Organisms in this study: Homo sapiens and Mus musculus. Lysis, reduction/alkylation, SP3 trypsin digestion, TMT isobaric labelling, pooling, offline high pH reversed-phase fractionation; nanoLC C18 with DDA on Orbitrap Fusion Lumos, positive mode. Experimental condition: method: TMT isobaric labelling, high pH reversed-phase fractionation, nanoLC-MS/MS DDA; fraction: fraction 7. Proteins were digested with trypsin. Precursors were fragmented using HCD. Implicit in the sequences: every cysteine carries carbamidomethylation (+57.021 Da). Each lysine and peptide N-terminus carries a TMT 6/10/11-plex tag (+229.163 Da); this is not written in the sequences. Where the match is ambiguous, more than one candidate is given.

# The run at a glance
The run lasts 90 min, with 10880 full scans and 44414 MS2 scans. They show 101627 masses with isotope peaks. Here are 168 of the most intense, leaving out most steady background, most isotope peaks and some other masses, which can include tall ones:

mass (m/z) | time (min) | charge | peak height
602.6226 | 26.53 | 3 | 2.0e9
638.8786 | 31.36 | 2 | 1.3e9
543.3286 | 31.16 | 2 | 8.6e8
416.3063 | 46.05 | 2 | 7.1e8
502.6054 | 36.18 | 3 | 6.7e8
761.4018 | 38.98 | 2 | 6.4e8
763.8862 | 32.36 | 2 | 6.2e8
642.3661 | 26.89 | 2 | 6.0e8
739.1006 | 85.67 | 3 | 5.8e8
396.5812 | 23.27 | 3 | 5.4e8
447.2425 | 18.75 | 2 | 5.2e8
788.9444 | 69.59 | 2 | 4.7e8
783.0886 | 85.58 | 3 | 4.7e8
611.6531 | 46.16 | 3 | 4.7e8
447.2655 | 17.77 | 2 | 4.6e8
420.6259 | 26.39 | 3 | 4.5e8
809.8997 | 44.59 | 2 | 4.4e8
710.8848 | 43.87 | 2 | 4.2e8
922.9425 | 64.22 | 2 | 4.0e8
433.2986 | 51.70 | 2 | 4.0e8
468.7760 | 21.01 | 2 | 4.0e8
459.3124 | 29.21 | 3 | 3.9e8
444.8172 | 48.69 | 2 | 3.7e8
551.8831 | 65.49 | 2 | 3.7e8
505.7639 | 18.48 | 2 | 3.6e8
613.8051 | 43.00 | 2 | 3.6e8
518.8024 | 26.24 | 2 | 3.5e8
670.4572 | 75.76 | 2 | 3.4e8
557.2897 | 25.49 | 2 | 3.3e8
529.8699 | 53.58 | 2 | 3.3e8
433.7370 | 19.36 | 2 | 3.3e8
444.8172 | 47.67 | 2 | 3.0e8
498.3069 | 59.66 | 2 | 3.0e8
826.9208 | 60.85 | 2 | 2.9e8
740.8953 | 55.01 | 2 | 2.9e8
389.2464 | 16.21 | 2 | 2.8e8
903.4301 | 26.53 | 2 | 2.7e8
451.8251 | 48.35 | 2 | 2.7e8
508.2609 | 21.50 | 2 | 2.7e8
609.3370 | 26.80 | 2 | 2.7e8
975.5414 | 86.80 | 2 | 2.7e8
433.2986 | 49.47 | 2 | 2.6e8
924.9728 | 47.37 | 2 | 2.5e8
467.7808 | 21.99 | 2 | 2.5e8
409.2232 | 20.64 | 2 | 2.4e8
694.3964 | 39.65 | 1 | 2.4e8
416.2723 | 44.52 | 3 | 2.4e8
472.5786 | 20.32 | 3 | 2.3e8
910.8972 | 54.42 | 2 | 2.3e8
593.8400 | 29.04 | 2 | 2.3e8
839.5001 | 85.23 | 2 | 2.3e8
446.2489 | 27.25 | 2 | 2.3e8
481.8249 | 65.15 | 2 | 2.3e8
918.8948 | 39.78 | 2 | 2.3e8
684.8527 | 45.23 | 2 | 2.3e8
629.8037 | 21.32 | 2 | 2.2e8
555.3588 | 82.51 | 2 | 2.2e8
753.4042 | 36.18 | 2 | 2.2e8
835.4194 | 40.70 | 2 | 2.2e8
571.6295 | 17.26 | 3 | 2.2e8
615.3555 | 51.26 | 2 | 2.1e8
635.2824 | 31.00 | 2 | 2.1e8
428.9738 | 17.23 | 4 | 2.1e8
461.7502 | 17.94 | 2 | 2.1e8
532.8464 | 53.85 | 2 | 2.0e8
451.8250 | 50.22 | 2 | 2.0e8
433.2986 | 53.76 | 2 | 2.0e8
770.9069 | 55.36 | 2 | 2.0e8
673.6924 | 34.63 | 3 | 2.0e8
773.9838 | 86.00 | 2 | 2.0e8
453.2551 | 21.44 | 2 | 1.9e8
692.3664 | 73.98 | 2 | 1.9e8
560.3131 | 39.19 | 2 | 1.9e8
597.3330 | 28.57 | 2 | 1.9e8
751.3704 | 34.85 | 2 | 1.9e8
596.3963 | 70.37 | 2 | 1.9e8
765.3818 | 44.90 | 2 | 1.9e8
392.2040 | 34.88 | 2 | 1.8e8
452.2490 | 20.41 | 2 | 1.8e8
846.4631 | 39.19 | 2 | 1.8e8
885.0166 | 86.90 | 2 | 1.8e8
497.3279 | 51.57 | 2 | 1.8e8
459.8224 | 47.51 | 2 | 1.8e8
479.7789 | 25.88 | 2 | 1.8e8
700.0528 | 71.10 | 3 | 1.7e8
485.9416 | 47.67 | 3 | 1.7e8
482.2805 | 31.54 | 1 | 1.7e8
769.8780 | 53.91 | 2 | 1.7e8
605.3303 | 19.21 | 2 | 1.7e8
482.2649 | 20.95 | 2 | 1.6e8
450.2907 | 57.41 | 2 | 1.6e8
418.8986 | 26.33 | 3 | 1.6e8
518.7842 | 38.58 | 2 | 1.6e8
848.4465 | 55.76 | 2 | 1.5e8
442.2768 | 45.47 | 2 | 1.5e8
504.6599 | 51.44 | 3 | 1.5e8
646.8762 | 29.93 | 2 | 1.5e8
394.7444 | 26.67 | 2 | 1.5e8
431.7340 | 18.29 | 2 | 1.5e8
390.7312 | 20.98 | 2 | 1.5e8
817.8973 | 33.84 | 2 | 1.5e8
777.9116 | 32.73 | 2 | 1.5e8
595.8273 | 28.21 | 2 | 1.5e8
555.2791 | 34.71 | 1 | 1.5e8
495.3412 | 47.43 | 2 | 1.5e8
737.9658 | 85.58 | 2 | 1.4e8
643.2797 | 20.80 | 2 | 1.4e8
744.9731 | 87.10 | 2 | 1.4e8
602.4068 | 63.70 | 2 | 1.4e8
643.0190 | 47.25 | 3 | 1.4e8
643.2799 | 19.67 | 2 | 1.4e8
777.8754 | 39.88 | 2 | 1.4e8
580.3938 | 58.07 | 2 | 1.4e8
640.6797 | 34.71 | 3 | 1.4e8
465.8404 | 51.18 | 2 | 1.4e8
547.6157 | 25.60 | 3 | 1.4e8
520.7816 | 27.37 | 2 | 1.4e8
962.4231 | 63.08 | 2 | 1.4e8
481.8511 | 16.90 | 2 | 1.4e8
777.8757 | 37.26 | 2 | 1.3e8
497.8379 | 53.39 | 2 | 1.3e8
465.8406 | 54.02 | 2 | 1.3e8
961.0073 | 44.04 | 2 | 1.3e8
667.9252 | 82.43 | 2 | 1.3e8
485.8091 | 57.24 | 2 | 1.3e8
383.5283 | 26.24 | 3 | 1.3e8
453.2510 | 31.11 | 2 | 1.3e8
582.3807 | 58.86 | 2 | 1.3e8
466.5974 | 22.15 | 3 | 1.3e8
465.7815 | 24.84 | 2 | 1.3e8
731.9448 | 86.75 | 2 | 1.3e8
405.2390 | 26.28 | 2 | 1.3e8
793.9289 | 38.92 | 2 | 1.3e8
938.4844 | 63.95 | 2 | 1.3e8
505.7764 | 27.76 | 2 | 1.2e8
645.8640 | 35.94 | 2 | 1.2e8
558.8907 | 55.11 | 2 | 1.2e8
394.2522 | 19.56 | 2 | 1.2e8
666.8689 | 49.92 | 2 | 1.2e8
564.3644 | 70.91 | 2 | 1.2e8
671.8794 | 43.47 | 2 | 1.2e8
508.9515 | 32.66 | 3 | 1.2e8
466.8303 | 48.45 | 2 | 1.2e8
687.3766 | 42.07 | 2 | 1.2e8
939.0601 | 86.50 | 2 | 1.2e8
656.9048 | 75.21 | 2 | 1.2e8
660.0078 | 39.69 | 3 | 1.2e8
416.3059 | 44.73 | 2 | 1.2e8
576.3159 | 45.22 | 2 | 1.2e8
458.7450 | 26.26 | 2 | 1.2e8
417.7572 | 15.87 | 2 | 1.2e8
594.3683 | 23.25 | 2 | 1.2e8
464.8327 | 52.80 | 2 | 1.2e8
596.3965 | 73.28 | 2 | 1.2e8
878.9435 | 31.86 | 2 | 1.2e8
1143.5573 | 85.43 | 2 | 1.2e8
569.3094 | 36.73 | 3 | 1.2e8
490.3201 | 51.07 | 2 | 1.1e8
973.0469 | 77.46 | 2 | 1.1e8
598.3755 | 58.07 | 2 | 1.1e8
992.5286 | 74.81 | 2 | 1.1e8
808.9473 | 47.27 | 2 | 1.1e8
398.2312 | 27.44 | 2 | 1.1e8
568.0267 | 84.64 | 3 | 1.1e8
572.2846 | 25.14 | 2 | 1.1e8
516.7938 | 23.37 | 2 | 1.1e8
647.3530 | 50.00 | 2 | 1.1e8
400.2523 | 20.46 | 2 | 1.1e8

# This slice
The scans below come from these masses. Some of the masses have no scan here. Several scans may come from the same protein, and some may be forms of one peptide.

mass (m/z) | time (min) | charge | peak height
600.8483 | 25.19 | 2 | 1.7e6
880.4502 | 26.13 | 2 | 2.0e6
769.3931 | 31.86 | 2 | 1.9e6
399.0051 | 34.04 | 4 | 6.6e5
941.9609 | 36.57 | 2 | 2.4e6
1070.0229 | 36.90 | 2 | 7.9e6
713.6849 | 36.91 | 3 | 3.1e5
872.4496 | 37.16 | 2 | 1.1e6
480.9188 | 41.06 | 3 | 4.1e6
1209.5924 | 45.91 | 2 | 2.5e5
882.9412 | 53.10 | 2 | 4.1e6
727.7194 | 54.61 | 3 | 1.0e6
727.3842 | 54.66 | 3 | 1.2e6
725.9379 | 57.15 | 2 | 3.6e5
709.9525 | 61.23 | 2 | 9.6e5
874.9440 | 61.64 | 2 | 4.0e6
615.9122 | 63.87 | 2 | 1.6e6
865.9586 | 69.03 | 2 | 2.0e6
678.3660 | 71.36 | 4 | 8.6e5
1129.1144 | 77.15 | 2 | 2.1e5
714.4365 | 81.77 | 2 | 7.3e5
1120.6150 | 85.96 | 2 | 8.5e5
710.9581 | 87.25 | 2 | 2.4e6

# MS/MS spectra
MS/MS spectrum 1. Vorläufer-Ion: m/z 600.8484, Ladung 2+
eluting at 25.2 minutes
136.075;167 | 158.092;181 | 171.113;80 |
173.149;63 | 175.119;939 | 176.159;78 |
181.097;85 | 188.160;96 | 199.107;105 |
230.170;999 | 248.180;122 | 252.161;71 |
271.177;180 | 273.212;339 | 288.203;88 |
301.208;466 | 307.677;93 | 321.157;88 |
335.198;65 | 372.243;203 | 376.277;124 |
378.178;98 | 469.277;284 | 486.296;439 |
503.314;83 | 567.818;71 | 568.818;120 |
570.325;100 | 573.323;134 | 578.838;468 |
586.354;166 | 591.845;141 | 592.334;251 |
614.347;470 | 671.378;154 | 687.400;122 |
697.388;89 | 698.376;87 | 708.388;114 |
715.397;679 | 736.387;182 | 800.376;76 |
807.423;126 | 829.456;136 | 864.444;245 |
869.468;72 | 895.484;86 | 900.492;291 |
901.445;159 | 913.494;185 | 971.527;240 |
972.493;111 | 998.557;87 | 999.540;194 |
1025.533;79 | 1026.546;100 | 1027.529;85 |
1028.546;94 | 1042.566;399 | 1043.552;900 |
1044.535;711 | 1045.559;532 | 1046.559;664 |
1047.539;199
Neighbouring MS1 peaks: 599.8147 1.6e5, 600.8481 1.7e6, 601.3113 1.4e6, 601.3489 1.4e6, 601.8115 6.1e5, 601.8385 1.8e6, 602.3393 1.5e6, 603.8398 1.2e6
Marked peaks:
| m/z | ion |
|---|---|
| 175.119 | y1+ +R |
| 288.203 | y2+ +L |
| 829.456 | y7+ |
| 900.492 | y8+ +A |
| 301.208 | b1+ +A |
| 372.243 | b2+ +A |
| 486.296 | b3+ +N |
| 614.347 | b4+ +Q |
| 715.397 | b5+ +T |
| 913.494 | b7+ +PT |
| 158.092 | y1-NH3+ |
| 271.177 | y2-NH3+ |
| 469.277 | y4-NH3+ |
| 570.325 | y5-NH3+ |
| 697.388 | b5-H2O+ |
| 698.376 | b5-NH3+ |
| 895.484 | b7-H2O+ |
| 273.212 | a1+ |
| 586.354 | a4+ |
| 687.400 | a5+ |
| 591.845 | prec-H2O++ |
| 592.334 | prec-NH3++ |
| 230.170 | tag ion |
Shortlist:
- AANQTPTLR [high, 99%]

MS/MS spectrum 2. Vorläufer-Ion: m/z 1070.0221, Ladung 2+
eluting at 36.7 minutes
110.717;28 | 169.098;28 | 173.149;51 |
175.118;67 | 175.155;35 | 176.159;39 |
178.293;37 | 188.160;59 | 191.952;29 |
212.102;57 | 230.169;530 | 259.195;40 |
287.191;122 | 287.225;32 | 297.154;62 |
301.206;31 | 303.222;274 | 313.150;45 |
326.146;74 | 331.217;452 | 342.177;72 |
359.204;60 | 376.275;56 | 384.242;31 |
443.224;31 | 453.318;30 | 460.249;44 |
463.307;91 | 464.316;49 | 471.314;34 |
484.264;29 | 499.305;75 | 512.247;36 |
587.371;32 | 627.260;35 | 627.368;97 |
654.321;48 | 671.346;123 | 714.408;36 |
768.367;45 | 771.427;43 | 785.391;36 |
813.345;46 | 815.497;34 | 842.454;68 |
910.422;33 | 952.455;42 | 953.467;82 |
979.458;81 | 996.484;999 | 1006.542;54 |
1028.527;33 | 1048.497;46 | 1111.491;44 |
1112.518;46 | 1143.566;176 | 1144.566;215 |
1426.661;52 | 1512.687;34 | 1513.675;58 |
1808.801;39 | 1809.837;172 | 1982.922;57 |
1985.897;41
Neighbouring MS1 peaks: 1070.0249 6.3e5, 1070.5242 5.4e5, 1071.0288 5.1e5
Marked peaks:
| m/z | ion |
|---|---|
| 175.118 | y1+ +R |
| 359.204 | y3+ +PS |
| 460.249 | y4+ +T |
| 671.346 | y6+ +PN |
| 785.391 | y7+ +N |
| 996.484 | y9+ +PN |
| 1111.491 | y10+ +D |
| 1512.687 | y14+ |
| 1808.801 | y17+ +PAQ |
| 331.217 | b1+ +T |
| 499.305 | b3+ +PA |
| 627.368 | b4+ +Q |
| 714.408 | b5+ +S |
| 771.427 | b6+ +G |
| 842.454 | b7+ +A |
| 1028.527 | b8+ +W |
| 1143.566 | b9+ +D |
| 342.177 | y3-NH3+ |
| 443.224 | y4-NH3+ |
| 654.321 | y6-NH3+ |
| 768.367 | y7-NH3+ |
| 979.458 | y9-NH3+ |
| 303.222 | a1+ |
| 471.314 | a3+ |
| 169.098 | internal PA |
| 212.102 | internal PN |
| 297.154 | internal PAQ |
| 313.150 | internal PNT |
| 326.146 | internal PNN |
| 512.247 | internal PAQSGA |
| 230.169 | tag ion |
| 1144.566 | b9+ isotope |
Shortlist:
- TPAQSGAWDPNNPNTPSR [high, 99%]

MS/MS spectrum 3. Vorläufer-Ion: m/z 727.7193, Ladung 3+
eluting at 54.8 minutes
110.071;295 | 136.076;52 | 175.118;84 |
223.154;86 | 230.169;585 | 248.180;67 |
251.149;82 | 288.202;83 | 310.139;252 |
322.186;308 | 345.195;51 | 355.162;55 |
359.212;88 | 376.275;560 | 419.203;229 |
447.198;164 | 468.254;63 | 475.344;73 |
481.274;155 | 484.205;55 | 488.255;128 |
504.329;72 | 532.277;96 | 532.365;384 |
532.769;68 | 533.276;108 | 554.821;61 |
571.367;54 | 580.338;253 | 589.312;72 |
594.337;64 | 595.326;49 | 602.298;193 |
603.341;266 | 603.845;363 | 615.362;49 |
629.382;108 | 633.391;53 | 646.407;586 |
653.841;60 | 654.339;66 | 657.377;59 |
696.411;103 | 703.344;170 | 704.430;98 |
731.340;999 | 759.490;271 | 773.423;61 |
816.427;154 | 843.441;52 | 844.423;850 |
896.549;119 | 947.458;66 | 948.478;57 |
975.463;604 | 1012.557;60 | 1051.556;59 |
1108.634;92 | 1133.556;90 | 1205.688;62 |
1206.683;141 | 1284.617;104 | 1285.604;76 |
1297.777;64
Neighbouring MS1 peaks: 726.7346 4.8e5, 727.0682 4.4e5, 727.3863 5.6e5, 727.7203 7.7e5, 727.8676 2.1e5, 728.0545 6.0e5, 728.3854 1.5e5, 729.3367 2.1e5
Marked peaks:
| m/z | ion |
|---|---|
| 376.275 | y1+ +K |
| 475.344 | y2+ +V |
| 532.365 | y3+ +G |
| 646.407 | y4+ +N |
| 759.490 | y5+ +L |
| 896.549 | y6+ +H |
| 1108.634 | y8+ +PD |
| 554.821 | y8++ |
| 1205.688 | y9+ +P |
| 603.341 | y9++ |
| 359.212 | b1+ +E |
| 488.255 | b2+ +E |
| 602.298 | b3+ +N |
| 731.340 | b4+ +E |
| 844.423 | b5+ +I |
| 975.463 | b6+ +M |
| 629.382 | y4-NH3+ |
| 594.337 | y9-H2O++ |
| 703.344 | a4+ |
| 816.427 | a5+ |
| 223.154 | internal HL-CO |
| 251.149 | internal HL |
| 310.139 | internal PPD |
| 447.198 | internal PPDH |
| 110.071 | H immonium |
| 230.169 | tag ion |
| 603.845 | y9++ isotope |
| 1206.683 | y9+ isotope |
Shortlist:
- EENEIMPPDHLNGVK selected as M+1 [high, 99%]

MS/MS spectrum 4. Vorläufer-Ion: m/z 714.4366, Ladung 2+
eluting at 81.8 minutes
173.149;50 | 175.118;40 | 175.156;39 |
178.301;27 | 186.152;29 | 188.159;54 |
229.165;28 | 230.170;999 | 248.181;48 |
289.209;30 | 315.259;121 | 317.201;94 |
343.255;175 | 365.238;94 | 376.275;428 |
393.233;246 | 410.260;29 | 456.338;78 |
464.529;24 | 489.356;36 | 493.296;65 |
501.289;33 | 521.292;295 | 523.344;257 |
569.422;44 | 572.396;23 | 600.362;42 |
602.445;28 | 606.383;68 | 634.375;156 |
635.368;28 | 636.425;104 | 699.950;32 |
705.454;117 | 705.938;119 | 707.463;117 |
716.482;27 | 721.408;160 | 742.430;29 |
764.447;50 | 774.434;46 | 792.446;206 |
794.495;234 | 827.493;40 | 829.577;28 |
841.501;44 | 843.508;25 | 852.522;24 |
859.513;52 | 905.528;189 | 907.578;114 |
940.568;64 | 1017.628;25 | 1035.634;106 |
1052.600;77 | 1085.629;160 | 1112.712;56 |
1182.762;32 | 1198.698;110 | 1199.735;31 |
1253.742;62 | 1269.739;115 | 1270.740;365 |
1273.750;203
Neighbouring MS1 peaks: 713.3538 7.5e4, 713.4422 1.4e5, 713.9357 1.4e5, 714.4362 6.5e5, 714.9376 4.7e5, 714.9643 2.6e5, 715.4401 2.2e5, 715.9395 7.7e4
Marked peaks:
| m/z | ion |
|---|---|
| 376.275 | y1+ +K |
| 523.344 | y2+ +F |
| 636.425 | y3+ +I |
| 707.463 | y4+ +A |
| 794.495 | y5+ +S |
| 907.578 | y6+ +L |
| 1035.634 | y7+ +Q |
| 393.233 | b1+ +Y |
| 521.292 | b2+ +Q |
| 634.375 | b3+ +L |
| 721.408 | b4+ +S |
| 792.446 | b5+ +A |
| 905.528 | b6+ +I |
| 1052.600 | b7+ +F |
| 1017.628 | y7-H2O+ |
| 774.434 | b5-H2O+ |
| 365.238 | a1+ |
| 493.296 | a2+ |
| 606.383 | a3+ |
| 764.447 | a5+ |
| 230.170 | tag ion |
Shortlist:
- YQLSAIFK [high, 99%]

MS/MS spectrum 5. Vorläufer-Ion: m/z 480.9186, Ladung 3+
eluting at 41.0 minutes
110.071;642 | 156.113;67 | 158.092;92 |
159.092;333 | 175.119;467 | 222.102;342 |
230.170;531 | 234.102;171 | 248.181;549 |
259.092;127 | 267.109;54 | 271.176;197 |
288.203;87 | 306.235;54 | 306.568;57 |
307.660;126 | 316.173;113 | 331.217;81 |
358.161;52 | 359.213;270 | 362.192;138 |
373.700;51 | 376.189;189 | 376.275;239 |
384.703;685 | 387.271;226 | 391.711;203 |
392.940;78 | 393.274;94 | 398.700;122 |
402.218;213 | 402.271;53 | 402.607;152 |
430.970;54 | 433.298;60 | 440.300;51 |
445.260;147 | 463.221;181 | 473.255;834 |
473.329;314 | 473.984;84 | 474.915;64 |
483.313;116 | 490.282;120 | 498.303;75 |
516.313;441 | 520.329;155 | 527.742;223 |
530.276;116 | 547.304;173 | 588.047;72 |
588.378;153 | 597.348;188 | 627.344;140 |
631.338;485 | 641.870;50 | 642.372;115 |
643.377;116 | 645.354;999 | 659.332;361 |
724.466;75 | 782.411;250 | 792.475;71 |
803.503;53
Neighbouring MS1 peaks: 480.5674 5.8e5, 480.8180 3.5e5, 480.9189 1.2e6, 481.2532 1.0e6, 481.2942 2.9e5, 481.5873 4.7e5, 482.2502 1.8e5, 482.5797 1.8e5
Marked peaks:
| m/z | ion |
|---|---|
| 175.119 | y1+ +R |
| 288.203 | y2+ +L |
| 387.271 | y3+ +V |
| 516.313 | y4+ +E |
| 645.354 | y5+ +E |
| 782.411 | y6+ +H |
| 391.711 | y6++ |
| 359.213 | b1+ +E |
| 473.255 | b2+ +N |
| 659.332 | b3+ +W |
| 398.700 | b4++ +H |
| 463.221 | b5++ +E |
| 527.742 | b6++ +E |
| 158.092 | y1-NH3+ |
| 271.176 | y2-NH3+ |
| 498.303 | y4-H2O+ |
| 627.344 | y5-H2O+ |
| 331.217 | a1+ |
| 445.260 | a2+ |
| 631.338 | a3+ |
| 474.915 | prec-H2O+++ |
| 259.092 | internal EE |
| 267.109 | internal HE |
| 358.161 | internal EEV |
| 110.071 | H immonium |
| 159.092 | W immonium |
| 230.170 | tag ion |
Shortlist:
- ENWHEEVLR [high, 99%]

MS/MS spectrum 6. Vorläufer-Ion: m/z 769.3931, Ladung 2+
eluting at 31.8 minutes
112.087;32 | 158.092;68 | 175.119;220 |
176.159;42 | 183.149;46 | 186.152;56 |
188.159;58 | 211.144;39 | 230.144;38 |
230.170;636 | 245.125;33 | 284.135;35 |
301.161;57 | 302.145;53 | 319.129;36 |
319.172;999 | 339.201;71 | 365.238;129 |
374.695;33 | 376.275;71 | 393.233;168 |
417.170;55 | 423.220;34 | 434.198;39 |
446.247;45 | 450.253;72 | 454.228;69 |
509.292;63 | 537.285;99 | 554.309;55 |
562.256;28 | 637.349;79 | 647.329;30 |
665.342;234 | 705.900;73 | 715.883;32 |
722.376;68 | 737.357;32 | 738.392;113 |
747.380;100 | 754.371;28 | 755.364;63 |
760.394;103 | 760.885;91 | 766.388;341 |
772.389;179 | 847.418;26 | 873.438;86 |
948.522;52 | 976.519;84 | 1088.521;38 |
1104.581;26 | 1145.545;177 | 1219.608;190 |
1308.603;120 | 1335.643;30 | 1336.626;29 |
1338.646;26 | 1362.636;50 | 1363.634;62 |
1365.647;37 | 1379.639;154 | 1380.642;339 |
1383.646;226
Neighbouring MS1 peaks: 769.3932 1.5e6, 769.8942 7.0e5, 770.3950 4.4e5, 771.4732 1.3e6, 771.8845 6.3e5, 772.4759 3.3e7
Marked peaks:
| m/z | ion |
|---|---|
| 175.119 | y1+ +R |
| 319.172 | y3+ +GS |
| 434.198 | y4+ +D |
| 562.256 | y5+ +Q |
| 772.389 | y7+ +PL |
| 873.438 | y8+ +T |
| 1088.521 | y10+ +SQ |
| 1145.545 | y11+ +G |
| 393.233 | b1+ +Y |
| 450.253 | b2+ +G |
| 537.285 | b3+ +S |
| 665.342 | b4+ +Q |
| 766.388 | b5+ +T |
| 976.519 | b7+ +PL |
| 1104.581 | b8+ +Q |
| 1219.608 | b9+ +D |
| 158.092 | y1-NH3+ |
| 245.125 | y2-NH3+ |
| 301.161 | y3-H2O+ |
| 302.145 | y3-NH3+ |
| 417.170 | y4-NH3+ |
| 754.371 | y7-H2O+ |
| 755.364 | y7-NH3+ |
| 647.329 | b4-H2O+ |
| 365.238 | a1+ |
| 509.292 | a3+ |
| 637.349 | a4+ |
| 738.392 | a5+ |
| 760.394 | prec-H2O++ |
| 760.885 | prec-NH3++ |
| 183.149 | internal PL-CO |
| 211.144 | internal PL |
| 339.201 | internal PLQ |
| 454.228 | internal PLQD |
| 112.087 | R-NH3 immonium |
| 230.170 | tag ion |
Shortlist:
- YGSQTPLQDGSR [high, 99%]

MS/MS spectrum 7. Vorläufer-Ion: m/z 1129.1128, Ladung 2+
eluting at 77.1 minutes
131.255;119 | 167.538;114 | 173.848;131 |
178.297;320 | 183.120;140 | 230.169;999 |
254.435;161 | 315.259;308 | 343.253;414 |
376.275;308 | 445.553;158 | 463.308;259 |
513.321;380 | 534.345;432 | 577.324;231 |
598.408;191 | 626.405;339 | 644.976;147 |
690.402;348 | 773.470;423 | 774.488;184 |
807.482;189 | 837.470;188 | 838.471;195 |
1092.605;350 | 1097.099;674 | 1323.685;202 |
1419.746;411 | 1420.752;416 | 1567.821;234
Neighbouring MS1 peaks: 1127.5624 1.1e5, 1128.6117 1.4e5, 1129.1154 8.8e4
Marked peaks:
| m/z | ion |
|---|---|
| 376.275 | y1+ +K |
| 463.308 | y2+ +S |
| 534.345 | y3+ +A |
| 807.482 | y6+ +SSV |
| 1092.605 | y9+ +PST |
| 1419.746 | y12+ +PTE |
| 343.253 | b1+ +L |
| 577.324 | b3+ +M[Oxidation]S |
| 690.402 | b4+ +I |
| 837.470 | b5+ +F |
| 513.321 | b3-CH4SO+ |
| 626.405 | b4-CH4SO+ |
| 773.470 | b5-CH4SO+ |
| 315.259 | a1+ |
| 230.169 | tag ion |
| 838.471 | b5+ isotope |
| 1420.752 | y12+ isotope |
Shortlist:
- LM[Oxidation]SIFPTEPSTSSVASK selected as M+1 [high, 99%]

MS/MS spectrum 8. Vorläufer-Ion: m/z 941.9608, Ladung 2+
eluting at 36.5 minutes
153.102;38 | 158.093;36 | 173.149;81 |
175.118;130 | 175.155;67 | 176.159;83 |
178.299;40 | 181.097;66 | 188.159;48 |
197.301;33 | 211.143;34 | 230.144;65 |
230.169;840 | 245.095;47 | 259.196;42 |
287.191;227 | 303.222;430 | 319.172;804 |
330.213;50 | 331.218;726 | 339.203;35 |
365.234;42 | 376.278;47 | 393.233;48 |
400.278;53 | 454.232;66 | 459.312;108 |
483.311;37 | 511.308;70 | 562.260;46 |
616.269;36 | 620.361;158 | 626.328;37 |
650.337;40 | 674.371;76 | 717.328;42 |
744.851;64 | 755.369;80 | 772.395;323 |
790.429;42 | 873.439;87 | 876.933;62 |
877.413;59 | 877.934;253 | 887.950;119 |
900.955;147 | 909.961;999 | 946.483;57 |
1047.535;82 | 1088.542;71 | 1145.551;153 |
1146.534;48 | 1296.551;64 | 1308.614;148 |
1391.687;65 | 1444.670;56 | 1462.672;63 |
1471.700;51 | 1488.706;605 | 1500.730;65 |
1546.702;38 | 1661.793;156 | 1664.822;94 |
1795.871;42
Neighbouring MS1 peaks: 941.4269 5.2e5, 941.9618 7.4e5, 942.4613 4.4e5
Compared with scan 6, this peptide measures about 345.14 Da heavier. Shared peaks include that scan's y1+, y3+, y5+, y7+, y8+, y10+ and y11+.
Marked peaks:
| m/z | ion |
|---|---|
| 175.118 | y1+ +R |
| 319.172 | y3+ +GS |
| 562.260 | y5+ +QD |
| 772.395 | y7+ +PL |
| 873.439 | y8+ +T |
| 1088.542 | y10+ +SQ |
| 1145.551 | y11+ +G |
| 1308.614 | y12+ +Y |
| 331.218 | b1+ +T |
| 158.093 | y1-NH3+ |
| 755.369 | y7-NH3+ |
| 1488.706 | y14-CH4SO+ |
| 511.308 | b3-CH4SO+ |
| 674.371 | b4-CH4SO+ |
| 946.483 | b7-CH4SO+ |
| 1047.535 | b8-CH4SO+ |
| 303.222 | a1+ |
| 400.278 | a2+ |
| 909.961 | prec-CH4SO++ |
| 339.203 | internal PLQ |
| 454.232 | internal PLQD |
| 230.169 | tag ion |
Shortlist:
- TPM[Oxidation]YGSQTPLQDGSR [high, 99%]

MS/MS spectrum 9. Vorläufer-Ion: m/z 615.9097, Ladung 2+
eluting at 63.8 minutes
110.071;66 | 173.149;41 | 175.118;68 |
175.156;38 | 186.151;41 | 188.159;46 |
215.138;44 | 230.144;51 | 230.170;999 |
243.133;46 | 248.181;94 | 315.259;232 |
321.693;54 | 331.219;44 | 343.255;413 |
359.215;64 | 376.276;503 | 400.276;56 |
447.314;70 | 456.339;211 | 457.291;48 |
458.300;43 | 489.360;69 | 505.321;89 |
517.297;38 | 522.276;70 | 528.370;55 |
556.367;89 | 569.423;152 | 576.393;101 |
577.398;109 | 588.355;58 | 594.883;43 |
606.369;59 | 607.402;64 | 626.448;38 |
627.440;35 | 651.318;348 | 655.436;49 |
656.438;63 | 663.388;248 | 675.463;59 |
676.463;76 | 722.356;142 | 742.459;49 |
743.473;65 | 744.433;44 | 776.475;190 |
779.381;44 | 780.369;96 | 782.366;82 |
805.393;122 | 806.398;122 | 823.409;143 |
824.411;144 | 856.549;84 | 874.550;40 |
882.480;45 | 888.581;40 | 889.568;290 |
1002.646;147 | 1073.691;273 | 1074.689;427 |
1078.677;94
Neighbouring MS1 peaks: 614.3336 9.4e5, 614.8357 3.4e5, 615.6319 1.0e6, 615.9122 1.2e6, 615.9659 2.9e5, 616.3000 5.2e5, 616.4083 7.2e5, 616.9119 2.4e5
Marked peaks:
| m/z | ion |
|---|---|
| 376.276 | y1+ +K |
| 489.360 | y2+ +I |
| 576.393 | y3+ +S |
| 675.463 | y4+ +V |
| 888.581 | y7+ +GGV |
| 343.255 | b1+ +L |
| 400.276 | b2+ +G |
| 556.367 | b4+ +GV |
| 655.436 | b5+ +V |
| 315.259 | a1+ |
| 528.370 | a4+ |
| 627.440 | a5+ |
| 607.402 | prec-NH3++ |
| 230.170 | tag ion |
Shortlist:
- LGGVVSIK [fairly high, 90%]

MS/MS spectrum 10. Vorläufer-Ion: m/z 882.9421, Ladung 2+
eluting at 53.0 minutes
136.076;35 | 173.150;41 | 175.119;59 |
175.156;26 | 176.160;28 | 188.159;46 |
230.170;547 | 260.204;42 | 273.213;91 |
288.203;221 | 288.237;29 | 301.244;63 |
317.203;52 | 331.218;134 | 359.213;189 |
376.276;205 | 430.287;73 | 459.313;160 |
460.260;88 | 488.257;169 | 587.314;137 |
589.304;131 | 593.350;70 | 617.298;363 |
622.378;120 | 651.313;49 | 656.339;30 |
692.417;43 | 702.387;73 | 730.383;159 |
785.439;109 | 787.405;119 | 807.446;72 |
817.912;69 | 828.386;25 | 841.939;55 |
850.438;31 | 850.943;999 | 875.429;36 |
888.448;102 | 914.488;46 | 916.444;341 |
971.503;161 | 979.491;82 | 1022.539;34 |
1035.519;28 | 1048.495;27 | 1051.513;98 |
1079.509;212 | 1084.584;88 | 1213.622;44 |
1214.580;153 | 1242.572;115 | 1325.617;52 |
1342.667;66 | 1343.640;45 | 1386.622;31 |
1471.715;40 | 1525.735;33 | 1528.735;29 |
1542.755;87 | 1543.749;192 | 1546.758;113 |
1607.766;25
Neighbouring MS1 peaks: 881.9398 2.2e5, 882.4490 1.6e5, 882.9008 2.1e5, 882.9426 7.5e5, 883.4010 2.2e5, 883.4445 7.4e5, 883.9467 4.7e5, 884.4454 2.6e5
Marked peaks:
| m/z | ion |
|---|---|
| 376.276 | y1+ +K |
| 359.213 | b1+ +E |
| 488.257 | b2+ +E |
| 617.298 | b3+ +E |
| 730.383 | b4+ +L |
| 787.405 | b5+ +G |
| 916.444 | b6+ +E |
| 1079.509 | b7+ +Y |
| 1242.572 | b8+ +Y |
| 459.313 | y2-CH4SO+ |
| 622.378 | y3-CH4SO+ |
| 785.439 | y4-CH4SO+ |
| 914.488 | y5-CH4SO+ |
| 971.503 | y6-CH4SO+ |
| 1084.584 | y7-CH4SO+ |
| 1342.667 | y9-CH4SO+ |
| 1325.617 | b9-CH4SO+ |
| 331.218 | a1+ |
| 460.260 | a2+ |
| 589.304 | a3+ |
| 702.387 | a4+ |
| 888.448 | a6+ |
| 1051.513 | a7+ |
| 1214.580 | a8+ |
| 850.943 | prec-CH4SO++ |
| 136.076 | Y immonium |
| 230.170 | tag ion |
Shortlist:
- EEELGEYYM[Oxidation]K [high, 99%]

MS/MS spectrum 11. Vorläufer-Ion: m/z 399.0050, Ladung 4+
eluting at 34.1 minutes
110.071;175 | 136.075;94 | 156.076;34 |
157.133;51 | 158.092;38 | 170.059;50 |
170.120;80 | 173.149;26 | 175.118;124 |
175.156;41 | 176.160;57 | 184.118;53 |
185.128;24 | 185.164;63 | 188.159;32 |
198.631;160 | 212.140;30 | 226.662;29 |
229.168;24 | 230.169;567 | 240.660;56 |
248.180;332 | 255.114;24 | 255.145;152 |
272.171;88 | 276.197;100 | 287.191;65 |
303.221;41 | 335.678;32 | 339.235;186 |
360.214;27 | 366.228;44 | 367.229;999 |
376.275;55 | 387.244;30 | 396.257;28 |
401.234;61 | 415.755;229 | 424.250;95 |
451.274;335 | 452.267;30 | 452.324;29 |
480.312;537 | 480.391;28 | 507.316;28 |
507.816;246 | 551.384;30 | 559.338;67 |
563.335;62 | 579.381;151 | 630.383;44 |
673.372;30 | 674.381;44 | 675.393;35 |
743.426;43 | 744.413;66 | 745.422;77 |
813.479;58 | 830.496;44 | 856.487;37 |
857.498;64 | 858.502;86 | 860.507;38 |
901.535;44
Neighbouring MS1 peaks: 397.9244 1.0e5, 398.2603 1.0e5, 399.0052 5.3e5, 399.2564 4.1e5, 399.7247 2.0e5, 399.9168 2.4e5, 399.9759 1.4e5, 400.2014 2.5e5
Marked peaks:
| m/z | ion |
|---|---|
| 175.118 | y1+ +R |
| 272.171 | y2+ +P |
| 387.244 | y5++ +GSK |
| 830.496 | y6+ +G |
| 415.755 | y6++ |
| 901.535 | y7+ +A |
| 451.274 | y7++ |
| 507.816 | y8++ +L |
| 367.229 | b1+ +H |
| 184.118 | b1++ |
| 480.312 | b2+ +L |
| 240.660 | b2++ |
| 579.381 | b3+ +V |
| 158.092 | y1-NH3+ |
| 255.145 | y2-NH3+ |
| 813.479 | y6-NH3+ |
| 339.235 | a1+ |
| 551.384 | a3+ |
| 157.133 | internal LA-CO |
| 185.128 | internal LA |
| 559.338 | internal GGSK |
| 110.071 | H immonium |
| 230.169 | tag ion |
Shortlist:
- HLVLAGGSKPR [high, 99%]

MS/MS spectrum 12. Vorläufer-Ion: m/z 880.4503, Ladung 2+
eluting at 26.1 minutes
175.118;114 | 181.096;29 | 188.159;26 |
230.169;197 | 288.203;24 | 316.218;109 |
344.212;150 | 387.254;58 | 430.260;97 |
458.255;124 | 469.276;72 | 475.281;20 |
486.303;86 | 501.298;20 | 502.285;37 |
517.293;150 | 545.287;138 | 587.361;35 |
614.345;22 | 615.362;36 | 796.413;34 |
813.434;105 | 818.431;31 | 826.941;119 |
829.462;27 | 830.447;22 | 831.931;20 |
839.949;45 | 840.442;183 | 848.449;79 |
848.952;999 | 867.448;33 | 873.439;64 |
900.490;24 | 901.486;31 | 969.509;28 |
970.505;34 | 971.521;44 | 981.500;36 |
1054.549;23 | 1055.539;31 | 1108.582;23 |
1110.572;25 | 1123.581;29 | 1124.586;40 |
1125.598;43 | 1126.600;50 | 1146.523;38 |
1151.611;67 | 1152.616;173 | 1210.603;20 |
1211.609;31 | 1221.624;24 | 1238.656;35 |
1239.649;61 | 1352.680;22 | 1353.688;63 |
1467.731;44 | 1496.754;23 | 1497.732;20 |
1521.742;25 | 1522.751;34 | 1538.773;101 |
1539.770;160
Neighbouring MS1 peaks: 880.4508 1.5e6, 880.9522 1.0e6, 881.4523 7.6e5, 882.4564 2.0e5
Compared with scan 1, this peptide measures about 559.20 Da heavier. The peaks in common include scan 1's y1+, y2+, y7+ and y8+.
Marked peaks:
| m/z | ion |
|---|---|
| 175.118 | y1+ +R |
| 288.203 | y2+ +L |
| 486.303 | y4+ +PT |
| 829.462 | y7+ +NQT |
| 900.490 | y8+ +A |
| 971.521 | y9+ +A |
| 344.212 | b1+ +N |
| 458.255 | b2+ +N |
| 545.287 | b3+ +S |
| 469.276 | y4-NH3+ |
| 1151.611 | y11-CH4SO+ |
| 796.413 | b6-CH4SO+ |
| 867.448 | b7-CH4SO+ |
| 981.500 | b8-CH4SO+ |
| 1210.603 | b10-CH4SO+ |
| 316.218 | a1+ |
| 430.260 | a2+ |
| 517.293 | a3+ |
| 848.449 | prec-CH4SO++ |
| 230.169 | tag ion |
Shortlist:
- NNSPM[Oxidation]AANQTPTLR [high, 99%]

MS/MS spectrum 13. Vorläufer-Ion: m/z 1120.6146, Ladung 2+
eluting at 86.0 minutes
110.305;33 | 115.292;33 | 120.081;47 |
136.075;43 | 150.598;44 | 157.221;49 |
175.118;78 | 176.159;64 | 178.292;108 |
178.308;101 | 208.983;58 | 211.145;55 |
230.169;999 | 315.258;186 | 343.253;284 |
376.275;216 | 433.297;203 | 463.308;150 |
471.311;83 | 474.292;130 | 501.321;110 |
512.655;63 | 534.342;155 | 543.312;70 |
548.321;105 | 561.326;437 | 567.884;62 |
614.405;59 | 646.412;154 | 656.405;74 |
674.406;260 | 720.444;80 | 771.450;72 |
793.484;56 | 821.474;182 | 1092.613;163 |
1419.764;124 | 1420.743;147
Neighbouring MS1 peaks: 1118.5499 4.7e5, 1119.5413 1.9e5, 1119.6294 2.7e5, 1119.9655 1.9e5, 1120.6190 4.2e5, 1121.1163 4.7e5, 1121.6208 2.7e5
Marked peaks:
| m/z | ion |
|---|---|
| 376.275 | y1+ +K |
| 463.308 | y2+ +S |
| 534.342 | y3+ +A |
| 720.444 | y5+ +SV |
| 1092.613 | y9+ |
| 1419.764 | y12+ +PTE |
| 343.253 | b1+ +L |
| 474.292 | b2+ +M |
| 561.326 | b3+ +S |
| 674.406 | b4+ +I |
| 821.474 | b5+ +F |
| 543.312 | b3-H2O+ |
| 656.405 | b4-H2O+ |
| 315.258 | a1+ |
| 646.412 | a4+ |
| 793.484 | a5+ |
| 120.081 | F immonium |
| 230.169 | tag ion |
Shortlist:
- LMSIFPTEPSTSSVASK [high, 99%]

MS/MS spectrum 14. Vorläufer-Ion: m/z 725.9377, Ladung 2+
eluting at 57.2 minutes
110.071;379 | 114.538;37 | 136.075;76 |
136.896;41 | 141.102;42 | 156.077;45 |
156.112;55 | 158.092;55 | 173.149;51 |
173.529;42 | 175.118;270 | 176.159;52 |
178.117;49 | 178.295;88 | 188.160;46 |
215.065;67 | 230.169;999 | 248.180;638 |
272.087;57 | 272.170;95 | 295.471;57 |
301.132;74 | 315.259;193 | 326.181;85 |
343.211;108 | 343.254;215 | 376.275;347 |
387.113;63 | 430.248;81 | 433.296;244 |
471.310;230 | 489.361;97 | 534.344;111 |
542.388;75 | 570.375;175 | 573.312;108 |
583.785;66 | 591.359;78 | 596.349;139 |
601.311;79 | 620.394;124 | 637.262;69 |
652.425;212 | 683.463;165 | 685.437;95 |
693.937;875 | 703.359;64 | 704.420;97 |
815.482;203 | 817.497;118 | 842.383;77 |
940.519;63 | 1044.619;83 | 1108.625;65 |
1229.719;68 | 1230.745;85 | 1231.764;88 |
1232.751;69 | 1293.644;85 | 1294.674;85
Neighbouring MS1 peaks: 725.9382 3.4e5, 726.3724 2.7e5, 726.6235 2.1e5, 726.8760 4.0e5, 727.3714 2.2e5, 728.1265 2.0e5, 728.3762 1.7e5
Marked peaks:
| m/z | ion |
|---|---|
| 376.275 | y1+ +K |
| 433.296 | y2+ +G |
| 534.344 | y3+ +T |
| 1108.625 | y8+ |
| 343.254 | b1+ +I |
| 471.310 | b2+ +Q |
| 570.375 | b3+ +V |
| 683.463 | b4+ +L |
| 817.497 | y6-CH4SO+ |
| 1044.619 | y8-CH4SO+ |
| 315.259 | a1+ |
| 542.388 | a3+ |
| 693.937 | prec-CH4SO++ |
| 230.169 | tag ion |
Shortlist:
- IQVLSM[Oxidation]TGK [high, 99%]

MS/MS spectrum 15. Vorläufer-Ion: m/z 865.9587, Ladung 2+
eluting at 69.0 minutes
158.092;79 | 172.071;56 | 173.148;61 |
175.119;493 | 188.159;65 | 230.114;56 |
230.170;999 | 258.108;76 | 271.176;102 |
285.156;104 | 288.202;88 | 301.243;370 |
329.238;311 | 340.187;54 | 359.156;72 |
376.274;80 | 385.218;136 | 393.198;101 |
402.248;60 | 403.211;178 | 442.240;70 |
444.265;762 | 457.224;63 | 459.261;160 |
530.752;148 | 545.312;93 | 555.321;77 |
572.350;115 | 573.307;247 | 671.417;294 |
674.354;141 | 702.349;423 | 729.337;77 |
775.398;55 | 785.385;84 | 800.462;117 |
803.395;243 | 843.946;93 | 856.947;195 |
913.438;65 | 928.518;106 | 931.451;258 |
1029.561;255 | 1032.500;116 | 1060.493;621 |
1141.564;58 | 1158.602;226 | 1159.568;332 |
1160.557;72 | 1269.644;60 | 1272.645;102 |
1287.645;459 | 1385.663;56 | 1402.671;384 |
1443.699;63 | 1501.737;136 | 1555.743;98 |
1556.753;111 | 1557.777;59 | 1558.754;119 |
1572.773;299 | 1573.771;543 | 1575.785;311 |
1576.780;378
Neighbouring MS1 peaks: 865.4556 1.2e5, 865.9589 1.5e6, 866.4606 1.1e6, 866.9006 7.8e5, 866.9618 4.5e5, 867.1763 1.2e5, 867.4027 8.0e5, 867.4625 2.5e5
Marked peaks:
| m/z | ion |
|---|---|
| 175.119 | y1+ +R |
| 288.202 | y2+ +L |
| 402.248 | y3+ +N |
| 459.261 | y4+ +G |
| 572.350 | y5+ +L |
| 671.417 | y6+ +V |
| 800.462 | y7+ +E |
| 928.518 | y8+ +Q |
| 1029.561 | y9+ +T |
| 1158.602 | y10+ +E |
| 1287.645 | y11+ +E |
| 1402.671 | y12+ +D |
| 329.238 | b1+ +V |
| 444.265 | b2+ +D |
| 573.307 | b3+ +E |
| 702.349 | b4+ +E |
| 803.395 | b5+ +T |
| 931.451 | b6+ +Q |
| 1060.493 | b7+ +E |
| 1159.568 | b8+ +V |
| 1272.645 | b9+ +L |
| 1443.699 | b11+ +GN |
| 158.092 | y1-NH3+ |
| 271.176 | y2-NH3+ |
| 385.218 | y3-NH3+ |
| 442.240 | y4-NH3+ |
| 555.321 | y5-NH3+ |
| 1269.644 | y11-H2O+ |
| 1385.663 | y12-NH3+ |
| 785.385 | b5-H2O+ |
| 913.438 | b6-H2O+ |
| 1141.564 | b8-H2O+ |
| 301.243 | a1+ |
| 545.312 | a3+ |
| 674.354 | a4+ |
| 775.398 | a5+ |
| 1032.500 | a7+ |
| 856.947 | prec-H2O++ |
| 172.071 | internal GN |
| 230.114 | internal TQ |
| 258.108 | internal QE |
| 285.156 | internal LGN |
| 359.156 | internal ETQ |
| 230.170 | tag ion |
Shortlist:
- VDEETQEVLGNLR [high, 99%]

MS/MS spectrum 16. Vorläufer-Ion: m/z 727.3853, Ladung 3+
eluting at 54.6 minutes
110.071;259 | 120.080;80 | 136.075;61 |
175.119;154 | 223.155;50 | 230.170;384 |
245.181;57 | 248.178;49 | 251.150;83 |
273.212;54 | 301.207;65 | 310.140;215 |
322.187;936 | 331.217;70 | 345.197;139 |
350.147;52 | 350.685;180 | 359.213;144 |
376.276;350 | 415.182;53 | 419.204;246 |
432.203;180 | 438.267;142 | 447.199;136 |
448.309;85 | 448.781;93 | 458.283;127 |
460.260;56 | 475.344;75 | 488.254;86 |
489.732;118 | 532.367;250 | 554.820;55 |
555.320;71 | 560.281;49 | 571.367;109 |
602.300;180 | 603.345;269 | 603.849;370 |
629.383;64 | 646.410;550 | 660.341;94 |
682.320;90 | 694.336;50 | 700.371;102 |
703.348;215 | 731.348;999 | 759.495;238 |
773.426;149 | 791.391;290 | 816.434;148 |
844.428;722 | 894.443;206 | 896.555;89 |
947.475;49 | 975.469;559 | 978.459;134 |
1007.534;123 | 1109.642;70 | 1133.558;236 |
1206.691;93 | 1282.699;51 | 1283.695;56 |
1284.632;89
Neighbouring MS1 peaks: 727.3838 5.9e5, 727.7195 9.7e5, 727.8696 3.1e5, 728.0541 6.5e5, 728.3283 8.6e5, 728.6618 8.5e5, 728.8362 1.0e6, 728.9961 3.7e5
Marked peaks:
| m/z | ion |
|---|---|
| 376.276 | y1+ +K |
| 475.344 | y2+ +V |
| 532.367 | y3+ +G |
| 646.410 | y4+ +N |
| 759.495 | y5+ +L |
| 896.555 | y6+ +H |
| 448.781 | y6++ |
| 554.820 | y8++ +PD |
| 603.345 | y9++ +P |
| 359.213 | b1+ +E |
| 488.254 | b2+ +E |
| 602.300 | b3+ +N |
| 731.348 | b4+ +E |
| 844.428 | b5+ +I |
| 975.469 | b6+ +M |
| 629.383 | y4-NH3+ |
| 331.217 | a1+ |
| 460.260 | a2+ |
| 703.348 | a4+ |
| 816.434 | a5+ |
| 947.475 | a6+ |
| 223.155 | internal HL-CO |
| 251.150 | internal HL |
| 310.140 | internal PPD |
| 350.147 | internal PDH |
| 447.199 | internal PPDH |
| 560.281 | internal PPDHL |
| 110.071 | H immonium |
| 230.170 | tag ion |
| 555.320 | y8++ isotope |
| 603.849 | y9++ isotope |
Shortlist:
- EENEIMPPDHLNGVK [high, 99%]
Another precursor seems to contribute: DIISDTSGDFR [z=2] - y1+ 175.119, y2+ 322.187, b2+ 458.283, b3+ 571.367, y6+ 682.320, b5+ 773.426, b9+ 1133.558

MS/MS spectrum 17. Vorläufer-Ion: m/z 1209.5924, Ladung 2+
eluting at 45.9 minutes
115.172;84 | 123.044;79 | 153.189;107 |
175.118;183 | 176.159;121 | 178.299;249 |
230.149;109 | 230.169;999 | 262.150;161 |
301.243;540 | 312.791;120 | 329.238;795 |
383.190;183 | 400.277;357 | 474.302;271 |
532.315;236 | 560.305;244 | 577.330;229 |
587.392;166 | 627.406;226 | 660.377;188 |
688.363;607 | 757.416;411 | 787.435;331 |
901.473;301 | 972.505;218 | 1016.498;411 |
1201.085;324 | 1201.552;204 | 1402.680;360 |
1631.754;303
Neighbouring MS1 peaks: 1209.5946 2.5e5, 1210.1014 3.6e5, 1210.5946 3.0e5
Marked peaks:
| m/z | ion |
|---|---|
| 175.118 | y1+ +R |
| 262.150 | y2+ +S |
| 474.302 | y4+ +VL |
| 757.416 | y7+ +PGE |
| 972.505 | y10+ +AGS |
| 1402.680 | y14+ |
| 1631.754 | y16+ +ND |
| 329.238 | b1+ +V |
| 400.277 | b2+ +A |
| 560.305 | b3+ +C |
| 688.363 | b4+ +Q |
| 787.435 | b5+ +V |
| 901.473 | b6+ +N |
| 1016.498 | b7+ +D |
| 301.243 | a1+ |
| 532.315 | a3+ |
| 1201.085 | prec-NH3++ |
| 383.190 | internal PGEV |
| 230.169 | tag ion |
Shortlist:
- VACQVNDNTNTAGSPGEVLSR [high, 99%]

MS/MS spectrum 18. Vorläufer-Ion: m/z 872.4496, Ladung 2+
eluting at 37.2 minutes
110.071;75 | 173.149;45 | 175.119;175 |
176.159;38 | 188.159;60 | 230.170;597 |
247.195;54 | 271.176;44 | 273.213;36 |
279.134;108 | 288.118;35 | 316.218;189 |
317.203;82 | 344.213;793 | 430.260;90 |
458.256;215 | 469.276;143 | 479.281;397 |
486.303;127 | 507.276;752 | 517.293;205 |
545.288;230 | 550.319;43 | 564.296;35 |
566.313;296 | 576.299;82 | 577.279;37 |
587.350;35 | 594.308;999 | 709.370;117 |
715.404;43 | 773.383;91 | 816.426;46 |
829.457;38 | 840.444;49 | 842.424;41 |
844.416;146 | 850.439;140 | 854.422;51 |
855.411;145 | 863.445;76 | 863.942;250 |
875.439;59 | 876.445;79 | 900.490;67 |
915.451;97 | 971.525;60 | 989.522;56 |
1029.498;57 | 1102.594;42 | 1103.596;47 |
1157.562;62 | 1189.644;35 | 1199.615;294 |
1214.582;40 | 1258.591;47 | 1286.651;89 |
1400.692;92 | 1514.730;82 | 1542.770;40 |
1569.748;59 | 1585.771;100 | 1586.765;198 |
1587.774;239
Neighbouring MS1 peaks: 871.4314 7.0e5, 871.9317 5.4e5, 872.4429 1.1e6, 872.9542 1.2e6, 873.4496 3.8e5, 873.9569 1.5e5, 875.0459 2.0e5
Against scan 12, the neutral mass is about 16.00 Da lighter. Recurring here: that scan's b1+, b2+, b3+, y1+, y4+, y7+, y8+ and y9+.
Marked peaks:
| m/z | ion |
|---|---|
| 175.119 | y1+ +R |
| 486.303 | y4+ +PTL |
| 587.350 | y5+ +T |
| 715.404 | y6+ +Q |
| 829.457 | y7+ +N |
| 900.490 | y8+ +A |
| 971.525 | y9+ +A |
| 1199.615 | y11+ +PM |
| 1286.651 | y12+ +S |
| 1400.692 | y13+ +N |
| 344.213 | b1+ +N |
| 458.256 | b2+ +N |
| 545.288 | b3+ +S |
| 773.383 | b5+ +PM |
| 844.416 | b6+ +A |
| 915.451 | b7+ +A |
| 1029.498 | b8+ +N |
| 1157.562 | b9+ +Q |
| 1258.591 | b10+ +T |
| 271.176 | y2-NH3+ |
| 469.276 | y4-NH3+ |
| 316.218 | a1+ |
| 430.260 | a2+ |
| 517.293 | a3+ |
| 816.426 | a6+ |
| 863.445 | prec-H2O++ |
| 863.942 | prec-NH3++ |
| 230.170 | tag ion |
Shortlist:
- NNSPMAANQTPTLR [high, 99%]

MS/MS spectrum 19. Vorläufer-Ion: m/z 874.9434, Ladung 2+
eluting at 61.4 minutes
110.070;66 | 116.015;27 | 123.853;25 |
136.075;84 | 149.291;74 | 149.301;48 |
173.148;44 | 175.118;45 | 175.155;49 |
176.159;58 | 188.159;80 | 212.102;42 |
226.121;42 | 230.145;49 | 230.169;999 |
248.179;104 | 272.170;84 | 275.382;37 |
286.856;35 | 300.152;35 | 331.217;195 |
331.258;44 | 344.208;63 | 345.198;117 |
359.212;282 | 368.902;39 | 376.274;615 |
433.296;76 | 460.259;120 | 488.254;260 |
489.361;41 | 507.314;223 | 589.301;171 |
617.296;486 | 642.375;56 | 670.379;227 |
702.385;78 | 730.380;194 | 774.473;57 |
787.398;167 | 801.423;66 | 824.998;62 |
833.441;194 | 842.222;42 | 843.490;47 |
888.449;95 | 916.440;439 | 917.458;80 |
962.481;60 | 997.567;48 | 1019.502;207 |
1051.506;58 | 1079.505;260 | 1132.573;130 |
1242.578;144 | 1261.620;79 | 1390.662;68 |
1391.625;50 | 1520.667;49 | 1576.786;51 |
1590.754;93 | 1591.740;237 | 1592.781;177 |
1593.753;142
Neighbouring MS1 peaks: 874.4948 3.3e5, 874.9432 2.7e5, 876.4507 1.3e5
Compared with scan 10, the neutral mass is about 16.00 Da lighter. The peaks in common include scan 10's b2+, b3+, b4+, b5+, b6+, b7+, b8+ and y1+.
Marked peaks:
| m/z | ion |
|---|---|
| 376.274 | y1+ +K |
| 507.314 | y2+ +M |
| 670.379 | y3+ +Y |
| 833.441 | y4+ +Y |
| 962.481 | y5+ +E |
| 1019.502 | y6+ +G |
| 1261.620 | y8+ +EL |
| 1390.662 | y9+ +E |
| 359.212 | b1+ +E |
| 488.254 | b2+ +E |
| 617.296 | b3+ +E |
| 730.380 | b4+ +L |
| 787.398 | b5+ +G |
| 916.440 | b6+ +E |
| 1079.505 | b7+ +Y |
| 1242.578 | b8+ +Y |
| 331.217 | a1+ |
| 460.259 | a2+ |
| 589.301 | a3+ |
| 702.385 | a4+ |
| 888.449 | a6+ |
| 1051.506 | a7+ |
| 300.152 | internal ELG |
| 136.075 | Y immonium |
| 230.169 | tag ion |
Shortlist:
- EEELGEYYMK [high, 99%]

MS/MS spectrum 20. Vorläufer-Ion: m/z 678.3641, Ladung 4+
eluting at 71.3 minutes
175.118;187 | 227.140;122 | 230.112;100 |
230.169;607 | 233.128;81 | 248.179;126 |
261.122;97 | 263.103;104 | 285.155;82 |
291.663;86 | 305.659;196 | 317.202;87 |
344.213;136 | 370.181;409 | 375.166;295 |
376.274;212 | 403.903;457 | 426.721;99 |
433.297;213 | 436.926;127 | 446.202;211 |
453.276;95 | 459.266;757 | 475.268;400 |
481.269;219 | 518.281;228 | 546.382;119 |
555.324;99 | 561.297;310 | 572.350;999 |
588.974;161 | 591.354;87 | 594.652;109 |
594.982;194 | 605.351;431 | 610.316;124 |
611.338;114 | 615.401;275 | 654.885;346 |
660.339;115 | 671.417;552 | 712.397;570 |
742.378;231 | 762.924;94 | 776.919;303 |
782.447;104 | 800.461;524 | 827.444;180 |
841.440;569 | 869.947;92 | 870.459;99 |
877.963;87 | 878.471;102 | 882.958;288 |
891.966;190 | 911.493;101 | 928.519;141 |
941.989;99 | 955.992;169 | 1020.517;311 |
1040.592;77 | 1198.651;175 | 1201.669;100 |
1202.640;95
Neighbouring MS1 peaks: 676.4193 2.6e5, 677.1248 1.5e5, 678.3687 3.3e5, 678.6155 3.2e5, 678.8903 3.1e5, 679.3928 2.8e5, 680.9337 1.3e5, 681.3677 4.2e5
Against scan 15, this peptide measures about 979.52 Da heavier. The peaks in common include that scan's y1+, y4+, y5+, y6+, y7+ and y8+.
Marked peaks:
| m/z | ion |
|---|---|
| 175.118 | y1+ +R |
| 459.266 | y4+ +GNL |
| 572.350 | y5+ +L |
| 671.417 | y6+ +V |
| 800.461 | y7+ +E |
| 928.519 | y8+ +Q |
| 344.213 | b1+ +N |
| 481.269 | b2+ +H |
| 610.316 | b3+ +E |
| 305.659 | b3++ |
| 370.181 | b4++ +E |
| 426.721 | b5++ +L |
| 605.351 | b6++ +K |
| 403.903 | b6+++ |
| 654.885 | b7++ +V |
| 436.926 | b7+++ |
| 712.397 | b8++ +D |
| 475.268 | b8+++ |
| 776.919 | b9++ +E |
| 518.281 | b9+++ |
| 841.440 | b10++ +E |
| 561.297 | b10+++ |
| 891.966 | b11++ +T |
| 594.982 | b11+++ |
| 955.992 | b12++ +Q |
| 1020.517 | b13++ +E |
| 555.324 | y5-NH3+ |
| 782.447 | y7-H2O+ |
| 911.493 | y8-NH3+ |
| 742.378 | y13-H2O++ |
| 882.958 | b11-H2O++ |
| 453.276 | a2+ |
| 230.112 | internal TQ |
| 285.155 | internal LGN |
| 230.169 | tag ion |
Shortlist:
- NHEELKVDEETQEVLGNLR [high, 99%]

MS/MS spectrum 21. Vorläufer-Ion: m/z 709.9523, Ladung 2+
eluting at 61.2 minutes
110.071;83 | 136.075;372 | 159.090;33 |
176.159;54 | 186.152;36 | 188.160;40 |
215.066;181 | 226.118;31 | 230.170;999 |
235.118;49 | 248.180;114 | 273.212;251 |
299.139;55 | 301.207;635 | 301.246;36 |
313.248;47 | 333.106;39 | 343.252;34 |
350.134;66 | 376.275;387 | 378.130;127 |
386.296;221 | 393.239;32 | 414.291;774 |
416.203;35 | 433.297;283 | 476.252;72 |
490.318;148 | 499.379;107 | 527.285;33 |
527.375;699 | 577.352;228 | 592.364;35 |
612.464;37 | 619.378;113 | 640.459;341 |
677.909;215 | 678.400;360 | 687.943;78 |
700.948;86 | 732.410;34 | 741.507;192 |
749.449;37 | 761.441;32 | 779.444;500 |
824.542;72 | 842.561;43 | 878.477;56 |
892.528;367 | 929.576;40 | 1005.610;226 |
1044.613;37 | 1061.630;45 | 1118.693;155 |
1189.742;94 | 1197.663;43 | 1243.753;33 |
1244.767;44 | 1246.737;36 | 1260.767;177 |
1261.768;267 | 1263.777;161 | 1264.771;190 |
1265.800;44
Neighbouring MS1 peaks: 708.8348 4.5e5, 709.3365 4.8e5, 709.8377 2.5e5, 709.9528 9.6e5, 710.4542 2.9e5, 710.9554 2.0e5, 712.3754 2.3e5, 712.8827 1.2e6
Marked peaks:
| m/z | ion |
|---|---|
| 376.275 | y1+ +K |
| 490.318 | y2+ +N |
| 577.352 | y3+ +S |
| 678.400 | y4+ +T |
| 779.444 | y5+ +T |
| 892.528 | y6+ +L |
| 1005.610 | y7+ +L |
| 1118.693 | y8+ +L |
| 301.207 | b1+ +A |
| 414.291 | b2+ +L |
| 527.375 | b3+ +L |
| 640.459 | b4+ +L |
| 741.507 | b5+ +T |
| 842.561 | b6+ +T |
| 761.441 | y5-H2O+ |
| 824.542 | b6-H2O+ |
| 273.212 | a1+ |
| 386.296 | a2+ |
| 499.379 | a3+ |
| 612.464 | a4+ |
| 700.948 | prec-H2O++ |
| 230.170 | tag ion |
Shortlist:
- ALLLTTSNK [high, 99%]

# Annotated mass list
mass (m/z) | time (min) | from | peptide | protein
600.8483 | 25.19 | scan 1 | AANQTPTLR | TRRAP
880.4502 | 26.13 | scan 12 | NNSPM[Oxidation]AANQTPTLR | TRRAP
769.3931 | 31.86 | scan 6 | YGSQTPLQDGSR | Supt5h
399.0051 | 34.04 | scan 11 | HLVLAGGSKPR | Supt5h
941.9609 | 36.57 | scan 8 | TPM[Oxidation]YGSQTPLQDGSR | Supt5h
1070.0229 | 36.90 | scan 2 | TPAQSGAWDPNNPNTPSR | Supt5h
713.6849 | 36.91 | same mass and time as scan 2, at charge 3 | TPAQSGAWDPNNPNTPSR | Supt5h
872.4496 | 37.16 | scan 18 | NNSPMAANQTPTLR | TRRAP
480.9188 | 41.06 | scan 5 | ENWHEEVLR | TRRAP
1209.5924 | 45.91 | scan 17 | VACQVNDNTNTAGSPGEVLSR | TRRAP
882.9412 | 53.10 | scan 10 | EEELGEYYM[Oxidation]K | Supt5h
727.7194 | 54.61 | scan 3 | EENEIMPPDHLNGVK selected as M+1 | Sdf4
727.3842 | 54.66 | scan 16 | EENEIMPPDHLNGVK | Sdf4
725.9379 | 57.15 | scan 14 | IQVLSM[Oxidation]TGK | Slc25a15
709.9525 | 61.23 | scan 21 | ALLLTTSNK | Tax1bp1
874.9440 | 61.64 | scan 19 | EEELGEYYMK | Supt5h
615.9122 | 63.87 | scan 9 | LGGVVSIK | TRRAP
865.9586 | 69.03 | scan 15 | VDEETQEVLGNLR | Sdf4
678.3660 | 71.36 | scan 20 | NHEELKVDEETQEVLGNLR | Sdf4
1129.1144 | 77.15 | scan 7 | LM[Oxidation]SIFPTEPSTSSVASK selected as M+1 | TRRAP
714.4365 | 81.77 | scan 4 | YQLSAIFK | TRRAP
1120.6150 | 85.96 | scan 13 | LMSIFPTEPSTSSVASK | TRRAP
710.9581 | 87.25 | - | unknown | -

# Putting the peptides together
- Scans 1, 4, 5, 7, 9, 12, 13, 17 and 18: 7 peptides of Transformation/transcription domain-associated protein (TRRAP, Q9Y4A5, Homo sapiens). These scans cover residues 462-469, 1158-1165, 2104-2124, 2219-2235, 2377-2390 and 3330-3338 of its 3859 residues.
- Scans 2, 6, 8, 10, 11 and 19: 5 peptides of Transcription elongation factor SPT5 (Supt5h, O55201). These scans cover residues 132-141, 640-650, 778-792 and 808-825 of its 1082 residues.
- Scans 3, 15, 16 and 20: 3 peptides of 45 kDa calcium-binding protein (Sdf4, Q61112). These scans cover residues 51-65 and 182-200 of its 361 residues.